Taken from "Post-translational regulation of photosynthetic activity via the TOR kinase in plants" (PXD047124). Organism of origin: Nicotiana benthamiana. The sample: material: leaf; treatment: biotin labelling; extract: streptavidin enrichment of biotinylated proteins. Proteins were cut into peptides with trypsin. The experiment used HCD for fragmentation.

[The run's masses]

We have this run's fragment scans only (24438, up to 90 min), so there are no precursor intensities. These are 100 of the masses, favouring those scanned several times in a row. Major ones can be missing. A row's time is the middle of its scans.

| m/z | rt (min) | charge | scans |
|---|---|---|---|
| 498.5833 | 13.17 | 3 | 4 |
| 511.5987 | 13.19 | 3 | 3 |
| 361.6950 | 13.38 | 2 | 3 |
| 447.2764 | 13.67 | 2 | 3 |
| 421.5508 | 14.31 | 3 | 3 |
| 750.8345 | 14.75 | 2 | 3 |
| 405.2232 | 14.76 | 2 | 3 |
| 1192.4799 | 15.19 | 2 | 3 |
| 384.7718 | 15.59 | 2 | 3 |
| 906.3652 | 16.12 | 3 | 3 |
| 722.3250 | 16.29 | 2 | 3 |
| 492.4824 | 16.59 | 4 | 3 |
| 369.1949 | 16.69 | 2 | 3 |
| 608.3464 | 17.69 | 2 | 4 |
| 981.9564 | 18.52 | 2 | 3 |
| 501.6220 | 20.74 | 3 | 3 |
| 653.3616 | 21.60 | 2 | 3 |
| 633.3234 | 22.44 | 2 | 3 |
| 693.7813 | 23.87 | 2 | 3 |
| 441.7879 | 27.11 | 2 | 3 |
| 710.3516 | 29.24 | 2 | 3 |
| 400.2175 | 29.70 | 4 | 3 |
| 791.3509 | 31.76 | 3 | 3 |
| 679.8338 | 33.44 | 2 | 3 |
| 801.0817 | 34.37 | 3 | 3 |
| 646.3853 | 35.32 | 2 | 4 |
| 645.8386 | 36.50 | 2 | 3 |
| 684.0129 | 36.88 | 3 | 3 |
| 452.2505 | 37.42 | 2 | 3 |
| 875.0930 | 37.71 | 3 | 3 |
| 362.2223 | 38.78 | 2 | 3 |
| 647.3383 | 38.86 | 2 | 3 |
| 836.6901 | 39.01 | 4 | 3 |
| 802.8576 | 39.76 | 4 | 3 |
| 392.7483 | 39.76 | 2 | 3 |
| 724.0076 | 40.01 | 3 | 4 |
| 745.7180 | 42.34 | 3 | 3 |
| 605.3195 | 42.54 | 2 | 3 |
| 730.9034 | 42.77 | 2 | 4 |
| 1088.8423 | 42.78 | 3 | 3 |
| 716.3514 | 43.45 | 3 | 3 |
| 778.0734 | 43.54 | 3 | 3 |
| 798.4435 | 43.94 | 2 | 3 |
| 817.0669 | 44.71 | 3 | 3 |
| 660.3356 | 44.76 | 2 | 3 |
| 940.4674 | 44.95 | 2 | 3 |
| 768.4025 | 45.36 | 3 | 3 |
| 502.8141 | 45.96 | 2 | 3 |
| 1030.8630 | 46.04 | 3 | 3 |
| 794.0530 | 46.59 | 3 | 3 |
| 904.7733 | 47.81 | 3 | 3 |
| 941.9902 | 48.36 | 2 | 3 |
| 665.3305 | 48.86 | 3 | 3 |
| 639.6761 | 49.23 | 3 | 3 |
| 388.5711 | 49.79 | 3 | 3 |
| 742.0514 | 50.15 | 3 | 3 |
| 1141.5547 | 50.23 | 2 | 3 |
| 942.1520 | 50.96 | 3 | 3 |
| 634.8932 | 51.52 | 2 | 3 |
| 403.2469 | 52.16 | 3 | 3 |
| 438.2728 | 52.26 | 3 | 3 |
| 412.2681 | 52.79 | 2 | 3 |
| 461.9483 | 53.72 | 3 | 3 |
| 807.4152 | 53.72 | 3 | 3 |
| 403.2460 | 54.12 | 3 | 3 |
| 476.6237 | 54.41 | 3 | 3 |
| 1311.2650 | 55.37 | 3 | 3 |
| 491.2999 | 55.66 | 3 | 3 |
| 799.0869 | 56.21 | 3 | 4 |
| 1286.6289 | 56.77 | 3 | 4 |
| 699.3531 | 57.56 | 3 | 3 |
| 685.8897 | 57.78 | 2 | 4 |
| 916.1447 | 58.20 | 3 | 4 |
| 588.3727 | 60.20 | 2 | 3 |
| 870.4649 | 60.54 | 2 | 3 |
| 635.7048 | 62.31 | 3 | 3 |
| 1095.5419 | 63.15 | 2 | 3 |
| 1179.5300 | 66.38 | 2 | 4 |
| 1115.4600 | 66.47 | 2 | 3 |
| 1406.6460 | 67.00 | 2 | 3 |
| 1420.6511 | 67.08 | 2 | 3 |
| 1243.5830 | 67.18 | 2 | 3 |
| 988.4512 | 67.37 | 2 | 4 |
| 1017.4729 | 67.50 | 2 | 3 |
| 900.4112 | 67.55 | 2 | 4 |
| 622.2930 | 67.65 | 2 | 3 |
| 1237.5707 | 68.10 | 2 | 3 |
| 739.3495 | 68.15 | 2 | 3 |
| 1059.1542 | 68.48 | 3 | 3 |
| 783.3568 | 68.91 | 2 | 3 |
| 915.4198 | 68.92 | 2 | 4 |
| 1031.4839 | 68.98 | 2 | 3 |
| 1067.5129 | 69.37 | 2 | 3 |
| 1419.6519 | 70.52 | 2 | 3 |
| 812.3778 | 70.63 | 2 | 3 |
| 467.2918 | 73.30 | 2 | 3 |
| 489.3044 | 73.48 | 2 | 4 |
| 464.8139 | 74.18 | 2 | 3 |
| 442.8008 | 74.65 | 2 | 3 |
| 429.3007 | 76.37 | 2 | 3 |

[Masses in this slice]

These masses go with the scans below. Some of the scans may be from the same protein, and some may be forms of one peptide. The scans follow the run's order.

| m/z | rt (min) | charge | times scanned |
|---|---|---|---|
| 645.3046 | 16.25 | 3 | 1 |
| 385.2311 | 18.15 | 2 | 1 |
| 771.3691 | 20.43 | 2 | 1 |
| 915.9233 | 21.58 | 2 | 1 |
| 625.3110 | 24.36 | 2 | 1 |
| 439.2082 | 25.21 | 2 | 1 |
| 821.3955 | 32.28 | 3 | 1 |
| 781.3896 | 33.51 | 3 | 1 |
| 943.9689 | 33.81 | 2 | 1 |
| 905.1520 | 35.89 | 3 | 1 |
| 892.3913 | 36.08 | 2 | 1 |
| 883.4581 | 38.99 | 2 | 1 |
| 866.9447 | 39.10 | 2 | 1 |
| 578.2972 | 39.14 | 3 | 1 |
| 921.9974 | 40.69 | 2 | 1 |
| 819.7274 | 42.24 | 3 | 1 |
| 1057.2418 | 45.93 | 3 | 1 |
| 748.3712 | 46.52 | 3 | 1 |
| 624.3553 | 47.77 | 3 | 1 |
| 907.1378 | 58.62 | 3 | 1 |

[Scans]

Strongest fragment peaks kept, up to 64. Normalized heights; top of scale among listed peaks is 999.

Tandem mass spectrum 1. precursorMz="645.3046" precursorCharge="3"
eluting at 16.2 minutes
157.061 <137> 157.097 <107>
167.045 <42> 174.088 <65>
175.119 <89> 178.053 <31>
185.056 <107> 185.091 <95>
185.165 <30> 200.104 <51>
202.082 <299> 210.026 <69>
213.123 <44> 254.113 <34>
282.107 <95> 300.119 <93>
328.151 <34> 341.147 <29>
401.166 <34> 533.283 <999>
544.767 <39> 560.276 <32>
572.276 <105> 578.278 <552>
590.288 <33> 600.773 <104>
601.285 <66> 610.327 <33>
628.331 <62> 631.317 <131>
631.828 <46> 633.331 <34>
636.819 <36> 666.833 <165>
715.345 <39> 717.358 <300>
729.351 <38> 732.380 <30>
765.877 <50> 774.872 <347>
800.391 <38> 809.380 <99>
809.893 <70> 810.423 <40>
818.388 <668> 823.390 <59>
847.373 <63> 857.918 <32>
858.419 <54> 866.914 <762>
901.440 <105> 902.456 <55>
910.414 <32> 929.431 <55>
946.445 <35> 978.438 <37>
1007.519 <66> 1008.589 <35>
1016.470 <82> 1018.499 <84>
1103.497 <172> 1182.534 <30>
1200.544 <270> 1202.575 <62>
Rank 1: SNPSDTASRPSSVDPNFR
Reliability: very strong, 99%
Other contenders: none close
Protein: Uncharacterized membrane protein At1g75140-like (LOC104228938, A0A1U7WYP4, Nicotiana sylvestris)
Assigned peaks: int PS-CO = 157.097, a2 = 174.088, y1 = 175.119, b2-NH3 = 185.056, int PS = 185.091, b2 = 202.082, b3-NH3 = 282.107, int PSD = 300.119, int PSDT = 401.166, y4 = 533.283, y16^3+ = 578.278, y11^2+ = 631.317, y12^2+ = 666.833, y13^2+ = 717.358, y14^2+ = 774.872, y15-H2O^2+ = 809.380, y15^2+ = 818.388, y16^2+ = 866.914, y9 = 1018.499

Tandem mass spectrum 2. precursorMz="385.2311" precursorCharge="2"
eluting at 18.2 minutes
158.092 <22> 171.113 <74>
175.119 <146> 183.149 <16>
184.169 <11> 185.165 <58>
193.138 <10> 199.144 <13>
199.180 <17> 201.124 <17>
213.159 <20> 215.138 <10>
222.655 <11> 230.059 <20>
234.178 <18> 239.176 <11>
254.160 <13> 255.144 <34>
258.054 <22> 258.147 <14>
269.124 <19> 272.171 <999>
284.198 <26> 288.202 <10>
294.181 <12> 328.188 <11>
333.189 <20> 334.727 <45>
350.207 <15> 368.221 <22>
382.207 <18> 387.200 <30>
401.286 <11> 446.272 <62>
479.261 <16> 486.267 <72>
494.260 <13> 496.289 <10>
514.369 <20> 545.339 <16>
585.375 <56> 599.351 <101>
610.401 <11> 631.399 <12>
Rank 1: GLIVDPR
Reliability: very strong, 99%
Other contenders: none close
Protein: Protein GDAP2 homolog (LOC104249825, A0A1U7YNF8, Nicotiana sylvestris)
Assigned peaks: y1-NH3 = 158.092, b2 = 171.113, y1 = 175.119, int IV-CO = 185.165, int IV = 213.159, y2-H2O = 254.160, y2-NH3 = 255.144, y2 = 272.171, b3 = 284.198, int IVD = 328.188, y3 = 387.200, y4 = 486.267, y5 = 599.351
Probably co-isolated: KVPGNLVISAR, charge 3, m/z 385.24; its peaks: y3 = 333.189, y4 = 446.272, b5 = 496.289, y5 = 545.339

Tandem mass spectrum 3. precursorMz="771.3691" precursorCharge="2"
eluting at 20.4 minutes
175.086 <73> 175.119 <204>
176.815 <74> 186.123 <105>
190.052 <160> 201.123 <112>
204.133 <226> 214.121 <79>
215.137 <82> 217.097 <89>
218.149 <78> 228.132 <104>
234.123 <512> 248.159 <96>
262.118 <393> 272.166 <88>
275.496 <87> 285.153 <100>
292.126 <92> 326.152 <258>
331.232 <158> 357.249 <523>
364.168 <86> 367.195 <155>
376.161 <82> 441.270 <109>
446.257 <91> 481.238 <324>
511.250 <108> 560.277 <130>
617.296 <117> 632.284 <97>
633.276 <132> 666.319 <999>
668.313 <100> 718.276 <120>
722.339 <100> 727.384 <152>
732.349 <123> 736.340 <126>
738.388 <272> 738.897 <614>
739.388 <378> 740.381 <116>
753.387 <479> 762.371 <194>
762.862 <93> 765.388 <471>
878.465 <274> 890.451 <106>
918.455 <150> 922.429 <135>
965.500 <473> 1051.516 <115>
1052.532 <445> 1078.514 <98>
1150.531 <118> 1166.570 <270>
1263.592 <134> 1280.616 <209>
Rank 1: NFNNSSLVGQGGYGK
Reliability: very strong, 99%
Other contenders: none close
Protein: non-specific serine/threonine protein kinase (LOC104219339, A0A1U7VTP3, Nicotiana sylvestris)
Assigned peaks: y2-H2O = 186.123, int SL = 201.123, y2 = 204.133, a2 = 234.123, b2 = 262.118, int VGQ = 285.153, y3 = 367.195, b3 = 376.161, y5 = 481.238, y7 = 666.319, precursor-H2O^2+ = 762.371, precursor-NH3^2+ = 762.862, y8 = 765.388, y9 = 878.465, y10 = 965.500, y11 = 1052.532, y12 = 1166.570, y13-NH3 = 1263.592, y13 = 1280.616

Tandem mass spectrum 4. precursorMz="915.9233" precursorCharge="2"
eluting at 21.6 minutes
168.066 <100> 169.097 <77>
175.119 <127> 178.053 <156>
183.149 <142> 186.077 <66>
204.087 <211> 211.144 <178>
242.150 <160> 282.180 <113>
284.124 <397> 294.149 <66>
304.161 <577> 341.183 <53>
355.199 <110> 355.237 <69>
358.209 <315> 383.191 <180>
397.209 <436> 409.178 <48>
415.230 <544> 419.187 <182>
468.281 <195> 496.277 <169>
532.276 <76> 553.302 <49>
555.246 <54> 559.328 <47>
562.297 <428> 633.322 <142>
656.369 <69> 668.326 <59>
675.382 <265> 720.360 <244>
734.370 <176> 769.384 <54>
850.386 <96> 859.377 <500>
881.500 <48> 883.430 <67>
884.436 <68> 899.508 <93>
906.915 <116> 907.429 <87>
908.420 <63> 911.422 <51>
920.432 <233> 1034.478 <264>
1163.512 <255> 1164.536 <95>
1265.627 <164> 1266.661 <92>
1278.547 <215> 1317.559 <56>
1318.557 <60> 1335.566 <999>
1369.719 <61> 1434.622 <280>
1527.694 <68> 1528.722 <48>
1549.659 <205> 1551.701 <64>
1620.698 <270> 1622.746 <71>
Rank 1: LPADVGDENGETTIDER
Reliability: very strong, 99%
Other contenders: none close
Protein: Protein GDAP2 homolog (LOC104249825, A0A1U7YNF8, Nicotiana sylvestris)
Assigned peaks: int PA = 169.097, y1 = 175.119, a2 = 183.149, b2 = 211.144, b3 = 282.180, int PAD = 284.124, y2 = 304.161, int PADV = 383.191, b4 = 397.209, y3 = 419.187, a5 = 468.281, b5 = 496.277, y4 = 532.276, b6 = 553.302, y5 = 633.322, b7 = 668.326, y6 = 734.370, y16-H2O^2+ = 850.386, y16^2+ = 859.377, precursor-H2O^2+ = 906.915, b9 = 911.422, y8 = 920.432, y9 = 1034.478, y10 = 1163.512, y11 = 1278.547, y12-H2O = 1317.559, y12-NH3 = 1318.557, y12 = 1335.566, y13 = 1434.622, b15 = 1527.694, y14 = 1549.659, y15 = 1620.698

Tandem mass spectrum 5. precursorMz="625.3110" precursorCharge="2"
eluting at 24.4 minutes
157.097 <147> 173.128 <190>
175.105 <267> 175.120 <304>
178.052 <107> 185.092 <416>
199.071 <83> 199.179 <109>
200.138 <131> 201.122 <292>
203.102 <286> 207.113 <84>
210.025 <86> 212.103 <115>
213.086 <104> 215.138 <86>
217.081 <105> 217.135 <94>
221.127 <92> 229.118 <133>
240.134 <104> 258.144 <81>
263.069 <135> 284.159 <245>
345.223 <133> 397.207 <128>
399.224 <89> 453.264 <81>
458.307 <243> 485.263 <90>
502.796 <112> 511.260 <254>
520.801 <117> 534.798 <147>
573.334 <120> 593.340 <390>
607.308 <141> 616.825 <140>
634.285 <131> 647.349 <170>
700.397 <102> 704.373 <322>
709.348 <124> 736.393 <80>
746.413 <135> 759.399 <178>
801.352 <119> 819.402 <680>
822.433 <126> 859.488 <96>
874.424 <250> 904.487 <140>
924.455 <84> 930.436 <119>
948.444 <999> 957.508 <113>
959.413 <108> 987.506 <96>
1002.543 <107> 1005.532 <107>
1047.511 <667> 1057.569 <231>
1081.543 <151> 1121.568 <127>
Rank 1: TTVEDMDIAVR
Reliability: strong, 95%
Other contenders: none close
Protein: Xyloglucan glycosyltransferase 4 (LOC104234854, A0A1U7X3W0, Nicotiana sylvestris)
Assigned peaks: int TV-CO = 173.128, a2 = 175.105, y1 = 175.120, b2-H2O = 185.092, int TV = 201.122, b2 = 203.102, int VE = 229.118, b3-H2O = 284.159, y3 = 345.223, int DIAV = 399.224, y4 = 458.307, y5 = 573.334, y6 = 704.373, y7 = 819.402, y8-H2O = 930.436, y8 = 948.444, y9 = 1047.511

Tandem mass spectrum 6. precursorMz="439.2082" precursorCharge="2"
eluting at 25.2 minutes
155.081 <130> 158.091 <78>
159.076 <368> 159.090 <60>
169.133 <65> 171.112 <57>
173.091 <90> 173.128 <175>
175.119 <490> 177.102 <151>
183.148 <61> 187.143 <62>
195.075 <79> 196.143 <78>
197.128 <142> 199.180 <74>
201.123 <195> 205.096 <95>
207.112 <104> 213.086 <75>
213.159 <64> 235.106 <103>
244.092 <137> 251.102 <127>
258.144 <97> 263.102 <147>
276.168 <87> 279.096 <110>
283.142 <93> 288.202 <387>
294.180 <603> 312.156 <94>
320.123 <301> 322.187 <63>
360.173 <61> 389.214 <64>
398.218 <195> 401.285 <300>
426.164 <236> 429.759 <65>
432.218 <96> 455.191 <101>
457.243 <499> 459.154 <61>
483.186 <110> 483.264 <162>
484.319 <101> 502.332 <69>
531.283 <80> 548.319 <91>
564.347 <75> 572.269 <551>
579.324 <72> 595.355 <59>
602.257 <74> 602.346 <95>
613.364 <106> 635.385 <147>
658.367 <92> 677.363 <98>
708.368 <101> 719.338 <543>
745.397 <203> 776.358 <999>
Rank 1: TGFDYFK
Reliability: very strong, 99%
Other contenders: none close
Protein: Carbonic anhydrase (A4D0J8, Nicotiana benthamiana)
Assigned peaks: b2 = 159.076, y2-H2O = 276.168, y2 = 294.180, int GFD = 320.123, y5^2+ = 360.173, int FDY = 426.164, y3 = 457.243, int GFDY = 483.186, y4 = 572.269, y5 = 719.338, y6 = 776.358

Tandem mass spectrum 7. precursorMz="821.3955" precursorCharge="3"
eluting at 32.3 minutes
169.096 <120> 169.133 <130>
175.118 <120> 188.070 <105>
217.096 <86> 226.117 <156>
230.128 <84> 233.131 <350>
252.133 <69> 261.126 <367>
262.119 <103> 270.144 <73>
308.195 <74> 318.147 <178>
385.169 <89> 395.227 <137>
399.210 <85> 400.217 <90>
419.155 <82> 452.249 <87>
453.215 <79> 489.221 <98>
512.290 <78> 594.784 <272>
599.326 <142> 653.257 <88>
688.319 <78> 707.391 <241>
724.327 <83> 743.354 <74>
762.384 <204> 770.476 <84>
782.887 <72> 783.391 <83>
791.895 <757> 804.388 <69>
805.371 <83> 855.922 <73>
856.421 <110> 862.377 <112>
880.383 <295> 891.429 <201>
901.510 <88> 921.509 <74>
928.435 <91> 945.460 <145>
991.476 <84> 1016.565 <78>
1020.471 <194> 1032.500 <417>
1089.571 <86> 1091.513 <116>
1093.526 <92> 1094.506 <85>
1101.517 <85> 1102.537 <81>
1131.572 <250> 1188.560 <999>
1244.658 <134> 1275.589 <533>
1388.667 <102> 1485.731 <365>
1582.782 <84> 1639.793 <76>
Rank 1: M(ox)LGYGDVAGPPLSPAEEYSLHSR
Reliability: very strong, 99%
Other contenders: none close
Protein: Protein GDAP2 homolog (LOC104249825, A0A1U7YNF8, Nicotiana sylvestris)
Assigned peaks: int PA = 169.096, y1 = 175.118, int AGP = 226.117, a2 = 233.131, int GPP = 252.133, b2 = 261.126, int PPL = 308.195, b3 = 318.147, int SPAE = 385.169, int PPLS = 395.227, y3 = 399.210, y4 = 512.290, y10^2+ = 594.784, y5 = 599.326, b6 = 653.257, y6 = 762.384, y14-H2O^2+ = 782.887, y14-H2O^2+ iso1 = 783.391, y14^2+ = 791.895, y16^2+ = 855.922, y16^2+ iso1 = 856.421, b9-H2O = 862.377, b9 = 880.383, y7 = 891.429, y19^2+ = 991.476, y8 = 1020.471, y9 = 1091.513, y21^2+ = 1101.517, y10 = 1188.560, y11 = 1275.589, y12 = 1388.667, y13 = 1485.731, y14 = 1582.782, y15 = 1639.793

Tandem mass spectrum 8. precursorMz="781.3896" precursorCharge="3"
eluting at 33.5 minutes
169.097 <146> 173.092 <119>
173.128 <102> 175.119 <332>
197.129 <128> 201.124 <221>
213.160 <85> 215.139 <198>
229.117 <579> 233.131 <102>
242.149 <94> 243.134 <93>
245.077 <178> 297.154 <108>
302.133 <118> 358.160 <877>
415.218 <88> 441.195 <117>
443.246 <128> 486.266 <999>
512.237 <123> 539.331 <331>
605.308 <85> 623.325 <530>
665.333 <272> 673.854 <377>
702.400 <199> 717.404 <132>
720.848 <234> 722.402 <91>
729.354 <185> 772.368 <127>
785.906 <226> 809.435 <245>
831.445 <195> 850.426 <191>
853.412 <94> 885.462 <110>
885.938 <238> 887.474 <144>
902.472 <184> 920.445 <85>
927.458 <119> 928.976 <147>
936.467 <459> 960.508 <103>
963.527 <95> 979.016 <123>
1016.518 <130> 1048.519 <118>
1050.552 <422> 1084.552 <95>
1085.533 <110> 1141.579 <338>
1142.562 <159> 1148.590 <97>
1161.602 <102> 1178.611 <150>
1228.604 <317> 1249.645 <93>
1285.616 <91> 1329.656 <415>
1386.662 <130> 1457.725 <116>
Rank 1: IDEITAELQTSGFQSVHPVDR
Reliability: very strong, 99%
Other contenders: none close
Protein: Carbonic anhydrase (A4D0J8, Nicotiana benthamiana)
Assigned peaks: int TA = 173.092, y1 = 175.119, int PV = 197.129, a2 = 201.124, int IT = 215.139, b2 = 229.117, int LQ = 242.149, int EI = 243.134, int DE = 245.077, int TAE = 302.133, b3 = 358.160, int EITA = 415.218, y4 = 486.266, y5-H2O = 605.308, y5 = 623.325, y12^2+ = 665.333, y13-NH3^2+ = 720.848, y6 = 722.402, y13^2+ = 729.354, b7 = 772.368, y14^2+ = 785.906, y7 = 809.435, y15^2+ = 850.426, b8 = 885.462, y16^2+ = 885.938, y8-NH3 = 920.445, y17-H2O^2+ = 927.458, y17^2+ = 936.467, y19-H2O^2+ = 1048.519, y9 = 1084.552, y10 = 1141.579, y11 = 1228.604, y12 = 1329.656, y13 = 1457.725

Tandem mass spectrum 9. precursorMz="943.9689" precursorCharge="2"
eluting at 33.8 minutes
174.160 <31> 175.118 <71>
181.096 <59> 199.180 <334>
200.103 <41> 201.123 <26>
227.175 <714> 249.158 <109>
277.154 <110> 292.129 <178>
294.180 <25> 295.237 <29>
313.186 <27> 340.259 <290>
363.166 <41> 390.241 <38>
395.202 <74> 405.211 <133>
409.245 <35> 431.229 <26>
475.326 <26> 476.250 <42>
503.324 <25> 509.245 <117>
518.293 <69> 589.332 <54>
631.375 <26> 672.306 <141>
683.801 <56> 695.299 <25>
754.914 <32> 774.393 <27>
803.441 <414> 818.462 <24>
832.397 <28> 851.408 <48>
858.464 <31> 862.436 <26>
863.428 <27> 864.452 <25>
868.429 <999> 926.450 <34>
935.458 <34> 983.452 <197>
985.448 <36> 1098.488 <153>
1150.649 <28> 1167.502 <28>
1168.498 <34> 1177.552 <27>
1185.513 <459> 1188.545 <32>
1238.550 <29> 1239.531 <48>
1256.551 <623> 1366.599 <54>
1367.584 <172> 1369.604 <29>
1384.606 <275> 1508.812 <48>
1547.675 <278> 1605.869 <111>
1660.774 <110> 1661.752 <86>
Rank 1: ILLYQASDDPVYNGYR
Reliability: very strong, 99%
Other contenders: none close
Protein: Aluminum-activated malate transporter 5-like (LOC104248671, A0A1U7YMR2, Nicotiana sylvestris)
Assigned peaks: y1 = 175.118, a2 = 199.180, int QA = 200.103, b2 = 227.175, int LY-CO = 249.158, int LY = 277.154, int YQ = 292.129, b3 = 340.259, int YQA = 363.166, int LLY = 390.241, y3 = 395.202, int LYQ = 405.211, a4 = 475.326, int LYQA = 476.250, b4 = 503.324, y4 = 509.245, int LLYQ = 518.293, b5 = 631.375, y5 = 672.306, y12-H2O^2+ = 683.801, y7-NH3 = 851.408, y7 = 868.429, precursor-NH3^2+ = 935.458, y8 = 983.452, y9 = 1098.488, y10-H2O = 1167.502, y10-NH3 = 1168.498, y10 = 1185.513, y11-H2O = 1238.550, y11-NH3 = 1239.531, y11 = 1256.551, y12-H2O = 1366.599, y12-NH3 = 1367.584, y12 = 1384.606, y13 = 1547.675, y14 = 1660.774

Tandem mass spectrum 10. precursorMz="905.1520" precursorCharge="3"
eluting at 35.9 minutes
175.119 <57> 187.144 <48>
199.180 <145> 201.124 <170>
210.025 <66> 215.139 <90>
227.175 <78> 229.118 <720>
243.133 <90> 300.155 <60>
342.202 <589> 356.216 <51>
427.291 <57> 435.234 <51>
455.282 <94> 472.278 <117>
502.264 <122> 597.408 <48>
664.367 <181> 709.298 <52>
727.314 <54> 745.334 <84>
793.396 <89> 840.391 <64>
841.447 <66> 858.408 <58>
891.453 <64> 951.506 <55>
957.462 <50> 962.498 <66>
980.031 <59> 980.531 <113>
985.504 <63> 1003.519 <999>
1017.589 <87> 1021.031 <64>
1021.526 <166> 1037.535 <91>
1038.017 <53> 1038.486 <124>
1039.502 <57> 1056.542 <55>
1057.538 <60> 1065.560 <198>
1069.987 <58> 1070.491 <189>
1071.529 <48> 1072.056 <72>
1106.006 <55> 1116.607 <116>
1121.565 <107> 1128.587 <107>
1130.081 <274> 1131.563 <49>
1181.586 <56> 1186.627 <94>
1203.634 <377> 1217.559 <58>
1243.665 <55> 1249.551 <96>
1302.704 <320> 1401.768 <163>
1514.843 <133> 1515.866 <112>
Rank 1: VELIEGNGGSGSVLVVSLPGNAPYKEK
Reliability: very strong, 99%
Other contenders: none close
Protein: S-norcoclaurine synthase-like (LOC104218203, A0A1U7VX23, Nicotiana sylvestris)
Assigned peaks: int LI-CO = 199.180, a2 = 201.124, int EL-CO = 215.139, int LI = 227.175, b2 = 229.118, int EL = 243.133, int IEG = 300.155, b3 = 342.202, int ELI = 356.216, a4 = 427.291, b4 = 455.282, y9^2+ = 502.264, y5 = 664.367, y20^2+ = 980.031, y20^2+ iso1 = 980.531, y9-H2O = 985.504, y9 = 1003.519, y22^2+ = 1065.560, y10 = 1116.607, y23-NH3^2+ = 1121.565, y23^2+ = 1130.081, b13-H2O = 1181.586, y24^2+ = 1186.627, y11 = 1203.634, y12 = 1302.704, y13 = 1401.768, y14 = 1514.843

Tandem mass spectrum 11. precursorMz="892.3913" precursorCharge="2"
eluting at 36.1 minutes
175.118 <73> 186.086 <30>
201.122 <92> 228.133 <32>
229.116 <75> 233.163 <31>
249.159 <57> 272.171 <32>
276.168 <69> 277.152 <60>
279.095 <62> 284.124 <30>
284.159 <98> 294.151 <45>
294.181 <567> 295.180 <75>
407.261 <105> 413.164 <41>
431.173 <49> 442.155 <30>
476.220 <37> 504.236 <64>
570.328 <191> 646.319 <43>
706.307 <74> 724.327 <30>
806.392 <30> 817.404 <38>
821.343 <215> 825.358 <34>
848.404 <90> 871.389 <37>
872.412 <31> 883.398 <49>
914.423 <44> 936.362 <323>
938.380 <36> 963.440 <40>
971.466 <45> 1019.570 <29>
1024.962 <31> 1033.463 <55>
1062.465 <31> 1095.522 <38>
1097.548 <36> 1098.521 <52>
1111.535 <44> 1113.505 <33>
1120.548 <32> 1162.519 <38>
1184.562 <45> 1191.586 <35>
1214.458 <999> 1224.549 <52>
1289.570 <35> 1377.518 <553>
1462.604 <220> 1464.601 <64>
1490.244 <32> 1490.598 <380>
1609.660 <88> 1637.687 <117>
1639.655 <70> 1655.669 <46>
Rank 1: (ac)-GGYRTEDDYDYLFK
Reliability: very strong, 99%
Other contenders: none close
Protein: Ras-related protein RABA1d (LOC104247391, A0A1U7YIE0, Nicotiana sylvestris)
Assigned peaks: y2-H2O = 276.168, y2-NH3 = 277.152, int DY = 279.095, y2 = 294.181, y3 = 407.261, int YDY = 442.155, b4 = 476.220, y4 = 570.328, b6 = 706.307, y11-NH3^2+ = 724.327, b7 = 821.343, y6 = 848.404, precursor-H2O^2+ = 883.398, b8 = 936.362, y7 = 963.440, b10 = 1214.458, b11 = 1377.518, a12 = 1462.604, b12 = 1490.598, b13 = 1637.687

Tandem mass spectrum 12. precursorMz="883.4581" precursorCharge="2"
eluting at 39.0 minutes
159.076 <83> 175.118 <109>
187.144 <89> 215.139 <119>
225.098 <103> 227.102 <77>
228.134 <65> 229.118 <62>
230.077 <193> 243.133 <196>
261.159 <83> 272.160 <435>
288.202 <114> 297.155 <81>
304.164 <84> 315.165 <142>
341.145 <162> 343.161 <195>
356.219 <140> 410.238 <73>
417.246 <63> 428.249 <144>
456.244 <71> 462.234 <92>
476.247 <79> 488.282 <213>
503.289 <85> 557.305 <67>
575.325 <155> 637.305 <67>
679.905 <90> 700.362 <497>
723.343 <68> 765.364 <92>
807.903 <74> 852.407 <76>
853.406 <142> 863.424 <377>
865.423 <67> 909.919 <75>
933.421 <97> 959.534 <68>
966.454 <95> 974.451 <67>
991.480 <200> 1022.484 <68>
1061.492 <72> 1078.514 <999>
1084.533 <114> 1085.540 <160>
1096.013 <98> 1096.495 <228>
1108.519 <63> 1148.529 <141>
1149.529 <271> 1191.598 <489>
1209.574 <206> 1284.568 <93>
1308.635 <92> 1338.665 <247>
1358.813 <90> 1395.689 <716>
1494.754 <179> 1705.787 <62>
Rank 1: SAIVGFISQYPDAELR
Reliability: very strong, 99%
Other contenders: none close
Protein: Uncharacterized membrane protein At1g16860-like (LOC104236049, A0A1U7XEV7, Nicotiana sylvestris)
Assigned peaks: b2 = 159.076, y1 = 175.118, int EL-CO = 215.139, int EL = 243.133, int FI = 261.159, b3 = 272.160, y2 = 288.202, int VGF = 304.164, b5-H2O = 410.238, y3 = 417.246, b5 = 428.249, int FISQ = 476.247, y4 = 488.282, b6-H2O = 557.305, y6 = 700.362, y7 = 863.424, y8-NH3 = 974.451, y8 = 991.480, y9-NH3 = 1061.492, y9 = 1078.514, y10 = 1191.598, y11 = 1338.665, y12 = 1395.689, y13 = 1494.754

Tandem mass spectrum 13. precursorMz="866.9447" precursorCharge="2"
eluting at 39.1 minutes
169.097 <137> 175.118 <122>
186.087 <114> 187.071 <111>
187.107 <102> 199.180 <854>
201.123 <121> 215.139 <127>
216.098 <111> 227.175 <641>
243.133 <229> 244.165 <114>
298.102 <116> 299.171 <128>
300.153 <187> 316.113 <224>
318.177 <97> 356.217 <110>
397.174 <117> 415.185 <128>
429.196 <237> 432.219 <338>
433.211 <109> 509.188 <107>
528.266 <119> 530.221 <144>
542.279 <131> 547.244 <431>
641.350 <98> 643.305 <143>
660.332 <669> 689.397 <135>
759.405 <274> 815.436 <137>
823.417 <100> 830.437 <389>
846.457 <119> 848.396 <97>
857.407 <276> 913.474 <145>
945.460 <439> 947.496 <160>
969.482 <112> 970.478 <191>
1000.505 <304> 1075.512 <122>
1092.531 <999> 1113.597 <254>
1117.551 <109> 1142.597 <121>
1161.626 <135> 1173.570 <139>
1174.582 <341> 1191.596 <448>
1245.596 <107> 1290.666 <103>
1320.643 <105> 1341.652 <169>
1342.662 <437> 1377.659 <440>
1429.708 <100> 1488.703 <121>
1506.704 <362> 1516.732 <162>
Rank 1: ILEGEVFDAVLDNNGK
Reliability: very strong, 99%
Other contenders: none close
Protein: Chloroplast stem-loop binding protein of 41 kDa a, chloroplastic (LOC104242851, A0A1U7YBU4, Nicotiana sylvestris)
Assigned peaks: int EG = 187.071, y2-NH3 = 187.107, a2 = 199.180, int LE-CO = 215.139, b2 = 227.175, int LE = 243.133, int EGE-H2O = 298.102, int LEG = 300.153, int EGE = 316.113, y3 = 318.177, b3 = 356.217, int LEGE = 429.196, y4 = 432.219, int GEVF = 433.211, y5-NH3 = 530.221, b5 = 542.279, y5 = 547.244, b6 = 641.350, y6-NH3 = 643.305, y6 = 660.332, y7 = 759.405, y8 = 830.437, y9 = 945.460, y10-NH3 = 1075.512, y10 = 1092.531, y11-NH3 = 1174.582, y11 = 1191.596, y12 = 1320.643, y13 = 1377.659, y14-H2O = 1488.703, y14 = 1506.704

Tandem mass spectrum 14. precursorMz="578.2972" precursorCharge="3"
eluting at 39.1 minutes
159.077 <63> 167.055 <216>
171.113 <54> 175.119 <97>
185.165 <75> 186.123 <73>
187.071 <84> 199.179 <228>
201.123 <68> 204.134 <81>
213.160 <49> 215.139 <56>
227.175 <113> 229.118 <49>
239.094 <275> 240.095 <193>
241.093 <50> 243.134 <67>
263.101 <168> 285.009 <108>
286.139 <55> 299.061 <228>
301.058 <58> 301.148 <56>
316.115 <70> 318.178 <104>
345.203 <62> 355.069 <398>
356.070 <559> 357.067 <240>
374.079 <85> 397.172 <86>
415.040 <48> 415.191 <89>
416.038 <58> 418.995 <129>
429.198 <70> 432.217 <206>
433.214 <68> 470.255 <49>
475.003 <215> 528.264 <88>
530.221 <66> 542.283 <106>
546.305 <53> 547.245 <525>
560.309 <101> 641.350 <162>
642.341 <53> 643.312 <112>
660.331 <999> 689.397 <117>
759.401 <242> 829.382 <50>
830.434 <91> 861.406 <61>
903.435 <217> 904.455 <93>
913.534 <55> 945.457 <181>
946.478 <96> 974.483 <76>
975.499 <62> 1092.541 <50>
Same neutral mass as scan 13, in a different charge state and at about the same time. Shared peaks include scan 13's y3, y4, y5, y6, y7, y8, y9 and y10.
Rank 1: ILEGEVFDAVLDNNGK
Reliability: very strong, 99%
Other contenders: none close
Protein: Chloroplast stem-loop binding protein of 41 kDa a, chloroplastic (LOC104242851, A0A1U7YBU4, Nicotiana sylvestris)
Assigned peaks: int EG-CO = 159.077, int AV = 171.113, int VL-CO = 185.165, y2-H2O = 186.123, int EG = 187.071, a2 = 199.179, int EV-CO = 201.123, y2 = 204.134, int VL = 213.160, int LE-CO = 215.139, b2 = 227.175, int EV = 229.118, int LE = 243.134, int FD = 263.101, int GEV = 286.139, y3-NH3 = 301.148, int EGE = 316.115, y3 = 318.178, y4-NH3 = 415.191, int LEGE = 429.198, y4 = 432.217, y5-NH3 = 530.221, b5 = 542.283, y5 = 547.245, b6 = 641.350, y6-NH3 = 643.312, y6 = 660.331, y7 = 759.401, y8 = 830.434, b8 = 903.435, y9 = 945.457, b9 = 974.483, y10 = 1092.541

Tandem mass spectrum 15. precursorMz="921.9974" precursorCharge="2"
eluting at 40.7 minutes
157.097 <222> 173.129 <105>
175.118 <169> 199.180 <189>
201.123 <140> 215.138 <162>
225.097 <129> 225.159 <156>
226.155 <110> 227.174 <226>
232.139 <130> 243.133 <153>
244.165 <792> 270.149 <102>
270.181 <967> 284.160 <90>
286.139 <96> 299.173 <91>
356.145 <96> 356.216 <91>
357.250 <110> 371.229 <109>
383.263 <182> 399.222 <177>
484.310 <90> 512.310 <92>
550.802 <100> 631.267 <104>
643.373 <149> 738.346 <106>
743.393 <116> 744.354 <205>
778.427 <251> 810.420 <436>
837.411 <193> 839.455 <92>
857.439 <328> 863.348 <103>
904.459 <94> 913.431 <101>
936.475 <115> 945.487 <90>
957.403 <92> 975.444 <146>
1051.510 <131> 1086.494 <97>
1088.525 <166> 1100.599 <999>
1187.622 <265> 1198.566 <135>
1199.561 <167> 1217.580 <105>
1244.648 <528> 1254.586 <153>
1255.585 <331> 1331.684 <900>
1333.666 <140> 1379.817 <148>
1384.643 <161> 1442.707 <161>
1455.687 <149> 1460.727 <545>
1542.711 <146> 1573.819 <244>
Rank 1: GVLLESGSPEEFQLLPK
Reliability: very strong, 99%
Other contenders: none close
Protein: monodehydroascorbate reductase (NADH) (LOC104223412, A0A1U7W3H4, Nicotiana sylvestris)
Assigned peaks: b2 = 157.097, int LL-CO = 199.180, int LE-CO = 215.138, y2-H2O = 226.155, int LL = 227.174, int LE = 243.133, y2 = 244.165, b3 = 270.181, int PEE = 356.145, int LLE = 356.216, y3 = 357.250, b4 = 383.263, a5 = 484.310, b5 = 512.310, y9^2+ = 550.802, int PEEFQ = 631.267, b8 = 743.393, int PEEFQL = 744.354, y9 = 1100.599, y10 = 1187.622, y11 = 1244.648, y12 = 1331.684, y13-H2O = 1442.707, y13 = 1460.727, y14 = 1573.819

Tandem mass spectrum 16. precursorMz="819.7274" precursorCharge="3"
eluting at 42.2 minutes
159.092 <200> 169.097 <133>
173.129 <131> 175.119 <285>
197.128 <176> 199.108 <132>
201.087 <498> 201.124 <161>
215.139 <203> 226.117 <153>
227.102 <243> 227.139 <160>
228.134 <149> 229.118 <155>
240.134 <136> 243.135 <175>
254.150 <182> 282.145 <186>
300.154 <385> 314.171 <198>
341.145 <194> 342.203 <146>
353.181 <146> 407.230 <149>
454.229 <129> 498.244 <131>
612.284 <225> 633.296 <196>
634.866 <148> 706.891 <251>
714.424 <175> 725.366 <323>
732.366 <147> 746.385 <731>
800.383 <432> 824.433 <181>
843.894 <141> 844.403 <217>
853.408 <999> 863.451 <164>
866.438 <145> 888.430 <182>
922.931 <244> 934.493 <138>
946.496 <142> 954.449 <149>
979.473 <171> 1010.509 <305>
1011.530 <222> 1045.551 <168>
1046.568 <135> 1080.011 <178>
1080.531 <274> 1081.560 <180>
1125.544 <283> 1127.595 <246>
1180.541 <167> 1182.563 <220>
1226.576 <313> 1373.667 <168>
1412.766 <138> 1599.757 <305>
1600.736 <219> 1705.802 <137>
Rank 1: EAVAELASSPEFTDWVINHADR
Reliability: very strong, 99%
Other contenders: none close
Protein: Uncharacterized protein LOC104211641 (LOC104211641, A0A1U7V9S3, Nicotiana sylvestris)
Assigned peaks: imm. W = 159.092, y1 = 175.119, b2 = 201.087, b3-H2O = 282.145, b3 = 300.154, int AEL = 314.171, b4-H2O = 353.181, y4 = 498.244, y5 = 612.284, y6 = 725.366, y13^2+ = 800.383, y7 = 824.433, y14^2+ = 843.894, y14^2+ iso1 = 844.403, y16^2+ = 922.931, y17^2+ = 979.473, y8 = 1010.509, y9 = 1125.544, y10 = 1226.576, y11 = 1373.667, y13 = 1599.757

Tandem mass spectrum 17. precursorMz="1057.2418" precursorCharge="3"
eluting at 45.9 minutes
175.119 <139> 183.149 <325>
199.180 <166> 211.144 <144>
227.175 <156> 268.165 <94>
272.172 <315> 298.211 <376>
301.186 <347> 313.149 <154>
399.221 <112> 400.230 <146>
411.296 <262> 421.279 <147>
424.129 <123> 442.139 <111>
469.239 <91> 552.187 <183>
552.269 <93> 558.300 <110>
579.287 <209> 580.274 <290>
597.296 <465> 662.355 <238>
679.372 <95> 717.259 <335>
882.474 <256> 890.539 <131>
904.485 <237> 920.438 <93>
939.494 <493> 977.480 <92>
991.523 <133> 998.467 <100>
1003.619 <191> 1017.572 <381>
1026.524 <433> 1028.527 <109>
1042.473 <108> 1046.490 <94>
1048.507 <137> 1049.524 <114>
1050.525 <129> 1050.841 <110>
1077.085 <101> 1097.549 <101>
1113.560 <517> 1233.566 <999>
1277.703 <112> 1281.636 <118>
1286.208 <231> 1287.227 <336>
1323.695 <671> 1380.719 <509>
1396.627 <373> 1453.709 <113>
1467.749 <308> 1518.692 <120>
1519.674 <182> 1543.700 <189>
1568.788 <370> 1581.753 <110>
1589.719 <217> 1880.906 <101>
Rank 1: QNSGPIPPILPTTGLITSGPISSGPLNSAGAPR via the M+2 peak
Reliability: strong, 90%
Other contenders: none close
Protein: Uncharacterized membrane protein At1g16860-like (LOC104236049, A0A1U7XEV7, Nicotiana sylvestris)
Assigned peaks: y1 = 175.119, int PI-CO = 183.149, int IL-CO = 199.180, int PI = 211.144, int IL = 227.175, int GPI = 268.165, y2 = 272.172, y4 = 400.230, int IPPI = 421.279, y6 = 558.300, b6-H2O = 579.287, b6-NH3 = 580.274, b6 = 597.296, y14^2+ = 662.355, y9 = 882.474, b9 = 904.485, y10 = 939.494, b10 = 1017.572, y11 = 1026.524, y12 = 1113.560, y27-NH3^2+ = 1277.703, y27^2+ = 1286.208, y14 = 1323.695, y15 = 1380.719, y16 = 1467.749, y17 = 1568.788

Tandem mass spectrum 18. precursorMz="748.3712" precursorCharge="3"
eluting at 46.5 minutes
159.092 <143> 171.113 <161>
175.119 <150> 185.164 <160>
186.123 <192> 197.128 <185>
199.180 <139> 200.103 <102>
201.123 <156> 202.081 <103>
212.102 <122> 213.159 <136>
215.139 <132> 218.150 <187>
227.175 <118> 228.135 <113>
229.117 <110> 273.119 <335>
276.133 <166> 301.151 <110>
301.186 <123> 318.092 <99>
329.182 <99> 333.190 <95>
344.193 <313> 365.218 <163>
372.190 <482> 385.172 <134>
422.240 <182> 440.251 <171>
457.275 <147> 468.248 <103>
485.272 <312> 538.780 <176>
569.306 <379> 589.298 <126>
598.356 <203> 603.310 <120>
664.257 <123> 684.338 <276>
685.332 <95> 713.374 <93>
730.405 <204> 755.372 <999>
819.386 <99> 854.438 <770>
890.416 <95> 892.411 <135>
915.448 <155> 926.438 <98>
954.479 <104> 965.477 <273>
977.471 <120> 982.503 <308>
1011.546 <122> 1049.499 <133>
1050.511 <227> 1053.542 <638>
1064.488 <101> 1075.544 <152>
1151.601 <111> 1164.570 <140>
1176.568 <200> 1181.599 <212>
Rank 1: ASNVLLDSDFQAQVADFGFAK
Reliability: very strong, 99%
Other contenders: none close
Protein: PTI1-like tyrosine-protein kinase At3g15890 (LOC104223256, A0A1U7VYV9, Nicotiana sylvestris)
Assigned peaks: int VA = 171.113, int VL-CO = 185.164, int LL-CO = 199.180, int QA = 200.103, y2-NH3 = 201.123, int SN = 202.081, int VL = 213.159, y2 = 218.150, int LL = 227.175, int QV = 228.135, int LD = 229.117, b3 = 273.119, int FQ = 276.133, int SNV = 301.151, int DSD = 318.092, a4 = 344.193, y3 = 365.218, b4 = 372.190, y4 = 422.240, a5 = 457.275, b5-NH3 = 468.248, b5 = 485.272, y5 = 569.306, b6 = 598.356, y6 = 684.338, b7 = 713.374, y7 = 755.372, y8 = 854.438, b9 = 915.448, y9-NH3 = 965.477, y18-NH3^2+ = 977.471, y9 = 982.503, y10 = 1053.542, y11-NH3 = 1164.570, y11 = 1181.599

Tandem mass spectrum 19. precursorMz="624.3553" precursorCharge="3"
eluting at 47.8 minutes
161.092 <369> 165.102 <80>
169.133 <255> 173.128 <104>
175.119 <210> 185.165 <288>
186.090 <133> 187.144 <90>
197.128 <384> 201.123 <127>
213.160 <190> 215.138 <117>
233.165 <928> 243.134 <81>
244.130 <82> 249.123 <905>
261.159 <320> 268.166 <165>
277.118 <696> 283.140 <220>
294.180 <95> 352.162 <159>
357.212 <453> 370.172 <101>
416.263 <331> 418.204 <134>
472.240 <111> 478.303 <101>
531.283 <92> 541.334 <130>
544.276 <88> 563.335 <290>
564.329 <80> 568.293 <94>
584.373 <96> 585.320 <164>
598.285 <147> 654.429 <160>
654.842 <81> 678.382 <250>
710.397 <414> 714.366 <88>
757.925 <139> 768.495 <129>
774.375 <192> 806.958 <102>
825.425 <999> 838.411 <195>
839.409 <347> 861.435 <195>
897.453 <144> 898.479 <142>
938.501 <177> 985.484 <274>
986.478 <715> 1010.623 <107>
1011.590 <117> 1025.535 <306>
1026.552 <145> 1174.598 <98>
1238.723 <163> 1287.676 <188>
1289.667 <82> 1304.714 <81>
Rank 1: FELDDKILEALKVPVAA
Reliability: strong, 90%
Other contenders: none close
Protein: Chloroplast stem-loop binding protein of 41 kDa a, chloroplastic (LOC104242851, A0A1U7YBU4, Nicotiana sylvestris)
Assigned peaks: y2 = 161.092, a2 = 249.123, int PVA = 268.166, b2 = 277.118, y4 = 357.212, int LDDK = 472.240, y6 = 584.373, b13^2+ = 757.925, y8 = 768.495, b7 = 861.435, y10 = 1010.623, b10 = 1174.598, b11 = 1287.676

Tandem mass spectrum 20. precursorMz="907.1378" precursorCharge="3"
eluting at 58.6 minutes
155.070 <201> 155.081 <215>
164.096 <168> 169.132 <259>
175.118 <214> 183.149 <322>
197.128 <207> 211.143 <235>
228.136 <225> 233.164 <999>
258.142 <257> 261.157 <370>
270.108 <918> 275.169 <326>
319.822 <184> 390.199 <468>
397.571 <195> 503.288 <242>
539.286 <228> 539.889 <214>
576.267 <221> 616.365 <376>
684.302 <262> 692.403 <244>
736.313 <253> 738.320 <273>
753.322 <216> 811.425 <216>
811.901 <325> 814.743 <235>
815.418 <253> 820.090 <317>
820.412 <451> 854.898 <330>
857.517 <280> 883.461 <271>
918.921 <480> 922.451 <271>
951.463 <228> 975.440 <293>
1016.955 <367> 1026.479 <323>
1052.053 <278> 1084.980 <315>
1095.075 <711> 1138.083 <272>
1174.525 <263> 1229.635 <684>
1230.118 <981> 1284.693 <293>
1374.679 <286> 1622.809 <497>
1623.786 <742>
Rank 1: LFPGDPLEEVHEAAENLQLLIDQK via the M+1 peak
Reliability: strong, 90%
Other contenders: none close
Protein: Aluminum-activated malate transporter 5-like (LOC104248671, A0A1U7YMR2, Nicotiana sylvestris)
Assigned peaks: a2 = 233.164, y2-NH3 = 258.142, b2 = 261.157, int PGD = 270.108, y2 = 275.169, y3 = 390.199, y4 = 503.288, y5 = 616.365, y14^2+ = 811.425, y22^3+ = 820.090, y7 = 857.517, b17-H2O^2+ = 922.451, y19^2+ = 1095.075, y22^2+ = 1229.635, y11 = 1284.693

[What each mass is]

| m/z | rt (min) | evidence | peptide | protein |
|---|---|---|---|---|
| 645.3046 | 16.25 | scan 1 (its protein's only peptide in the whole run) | SNPSDTASRPSSVDPNFR | Uncharacterized membrane protein At1g75140-like (A0A1U7WYP4) (rests on one peptide) |
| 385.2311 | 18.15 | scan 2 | GLIVDPR | Protein GDAP2 homolog (A0A1U7YNF8) |
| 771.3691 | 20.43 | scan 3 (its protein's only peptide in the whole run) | NFNNSSLVGQGGYGK | non-specific serine/threonine protein kinase (A0A1U7VTP3) (rests on one peptide) |
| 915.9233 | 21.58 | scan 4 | LPADVGDENGETTIDER | Protein GDAP2 homolog (A0A1U7YNF8) |
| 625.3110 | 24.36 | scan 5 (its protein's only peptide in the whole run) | TTVEDMDIAVR | Xyloglucan glycosyltransferase 4 (A0A1U7X3W0) (rests on one peptide) |
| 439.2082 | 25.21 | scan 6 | TGFDYFK | Carbonic anhydrase (A4D0J8) |
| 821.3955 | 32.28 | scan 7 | M(ox)LGYGDVAGPPLSPAEEYSLHSR | Protein GDAP2 homolog (A0A1U7YNF8) |
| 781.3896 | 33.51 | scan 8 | IDEITAELQTSGFQSVHPVDR | Carbonic anhydrase (A4D0J8) |
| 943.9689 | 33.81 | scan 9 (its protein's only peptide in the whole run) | ILLYQASDDPVYNGYR | Aluminum-activated malate transporter 5-like (A0A1U7YMR2) (rests on one peptide) |
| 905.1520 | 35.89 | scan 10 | VELIEGNGGSGSVLVVSLPGNAPYKEK | S-norcoclaurine synthase-like (A0A1U7VX23) |
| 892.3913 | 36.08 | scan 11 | (ac)-GGYRTEDDYDYLFK | Ras-related protein RABA1d (A0A1U7YIE0) |
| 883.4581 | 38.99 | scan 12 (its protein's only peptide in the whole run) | SAIVGFISQYPDAELR | Uncharacterized membrane protein At1g16860-like (A0A1U7XEV7) (rests on one peptide) |
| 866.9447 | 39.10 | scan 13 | ILEGEVFDAVLDNNGK | Chloroplast stem-loop binding protein of 41 kDa a, chloroplastic (A0A1U7YBU4) |
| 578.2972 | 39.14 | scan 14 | ILEGEVFDAVLDNNGK | Chloroplast stem-loop binding protein of 41 kDa a, chloroplastic (A0A1U7YBU4) |
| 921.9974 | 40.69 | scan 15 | GVLLESGSPEEFQLLPK | monodehydroascorbate reductase (NADH) (A0A1U7W3H4) |
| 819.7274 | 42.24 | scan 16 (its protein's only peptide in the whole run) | EAVAELASSPEFTDWVINHADR | Uncharacterized protein LOC104211641 (A0A1U7V9S3) (rests on one peptide) |
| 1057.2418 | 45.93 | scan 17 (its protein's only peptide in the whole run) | QNSGPIPPILPTTGLITSGPISSGPLNSAGAPR via the M+2 peak | Uncharacterized membrane protein At1g16860-like (A0A1U7XEV7) (rests on one peptide) |
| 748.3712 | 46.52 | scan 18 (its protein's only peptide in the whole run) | ASNVLLDSDFQAQVADFGFAK | PTI1-like tyrosine-protein kinase At3g15890 (A0A1U7VYV9) (rests on one peptide) |
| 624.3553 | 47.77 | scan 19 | FELDDKILEALKVPVAA | Chloroplast stem-loop binding protein of 41 kDa a, chloroplastic (A0A1U7YBU4) |
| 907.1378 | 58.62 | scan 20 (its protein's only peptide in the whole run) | LFPGDPLEEVHEAAENLQLLIDQK via the M+1 peak | Aluminum-activated malate transporter 5-like (A0A1U7YMR2) (rests on one peptide) |

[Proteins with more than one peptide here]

- Scans 2, 4 and 7: 3 peptides of Protein GDAP2 homolog (LOC104249825, A0A1U7YNF8, Nicotiana sylvestris). These scans cover residues 261-277, 353-375 and 542-548 of its 556 residues.
- Scans 6 and 8: 2 peptides of Carbonic anhydrase (A4D0J8, Nicotiana benthamiana). These scans cover residues 17-37 and 40-46 of its 185 residues.
- Scans 9 and 20: 2 peptides of Aluminum-activated malate transporter 5-like (LOC104248671, A0A1U7YMR2, Nicotiana sylvestris). These scans cover residues 274-289 and 387-410 of its 558 residues.
- Scans 12 and 17: 2 peptides of Uncharacterized membrane protein At1g16860-like (LOC104236049, A0A1U7XEV7, Nicotiana sylvestris). These scans cover residues 133-165 and 259-274 of its 472 residues.
- Scans 13, 14 and 19: 2 peptides of Chloroplast stem-loop binding protein of 41 kDa a, chloroplastic (LOC104242851, A0A1U7YBU4, Nicotiana sylvestris). These scans cover residues 148-163 and 386-402 of its 402 residues.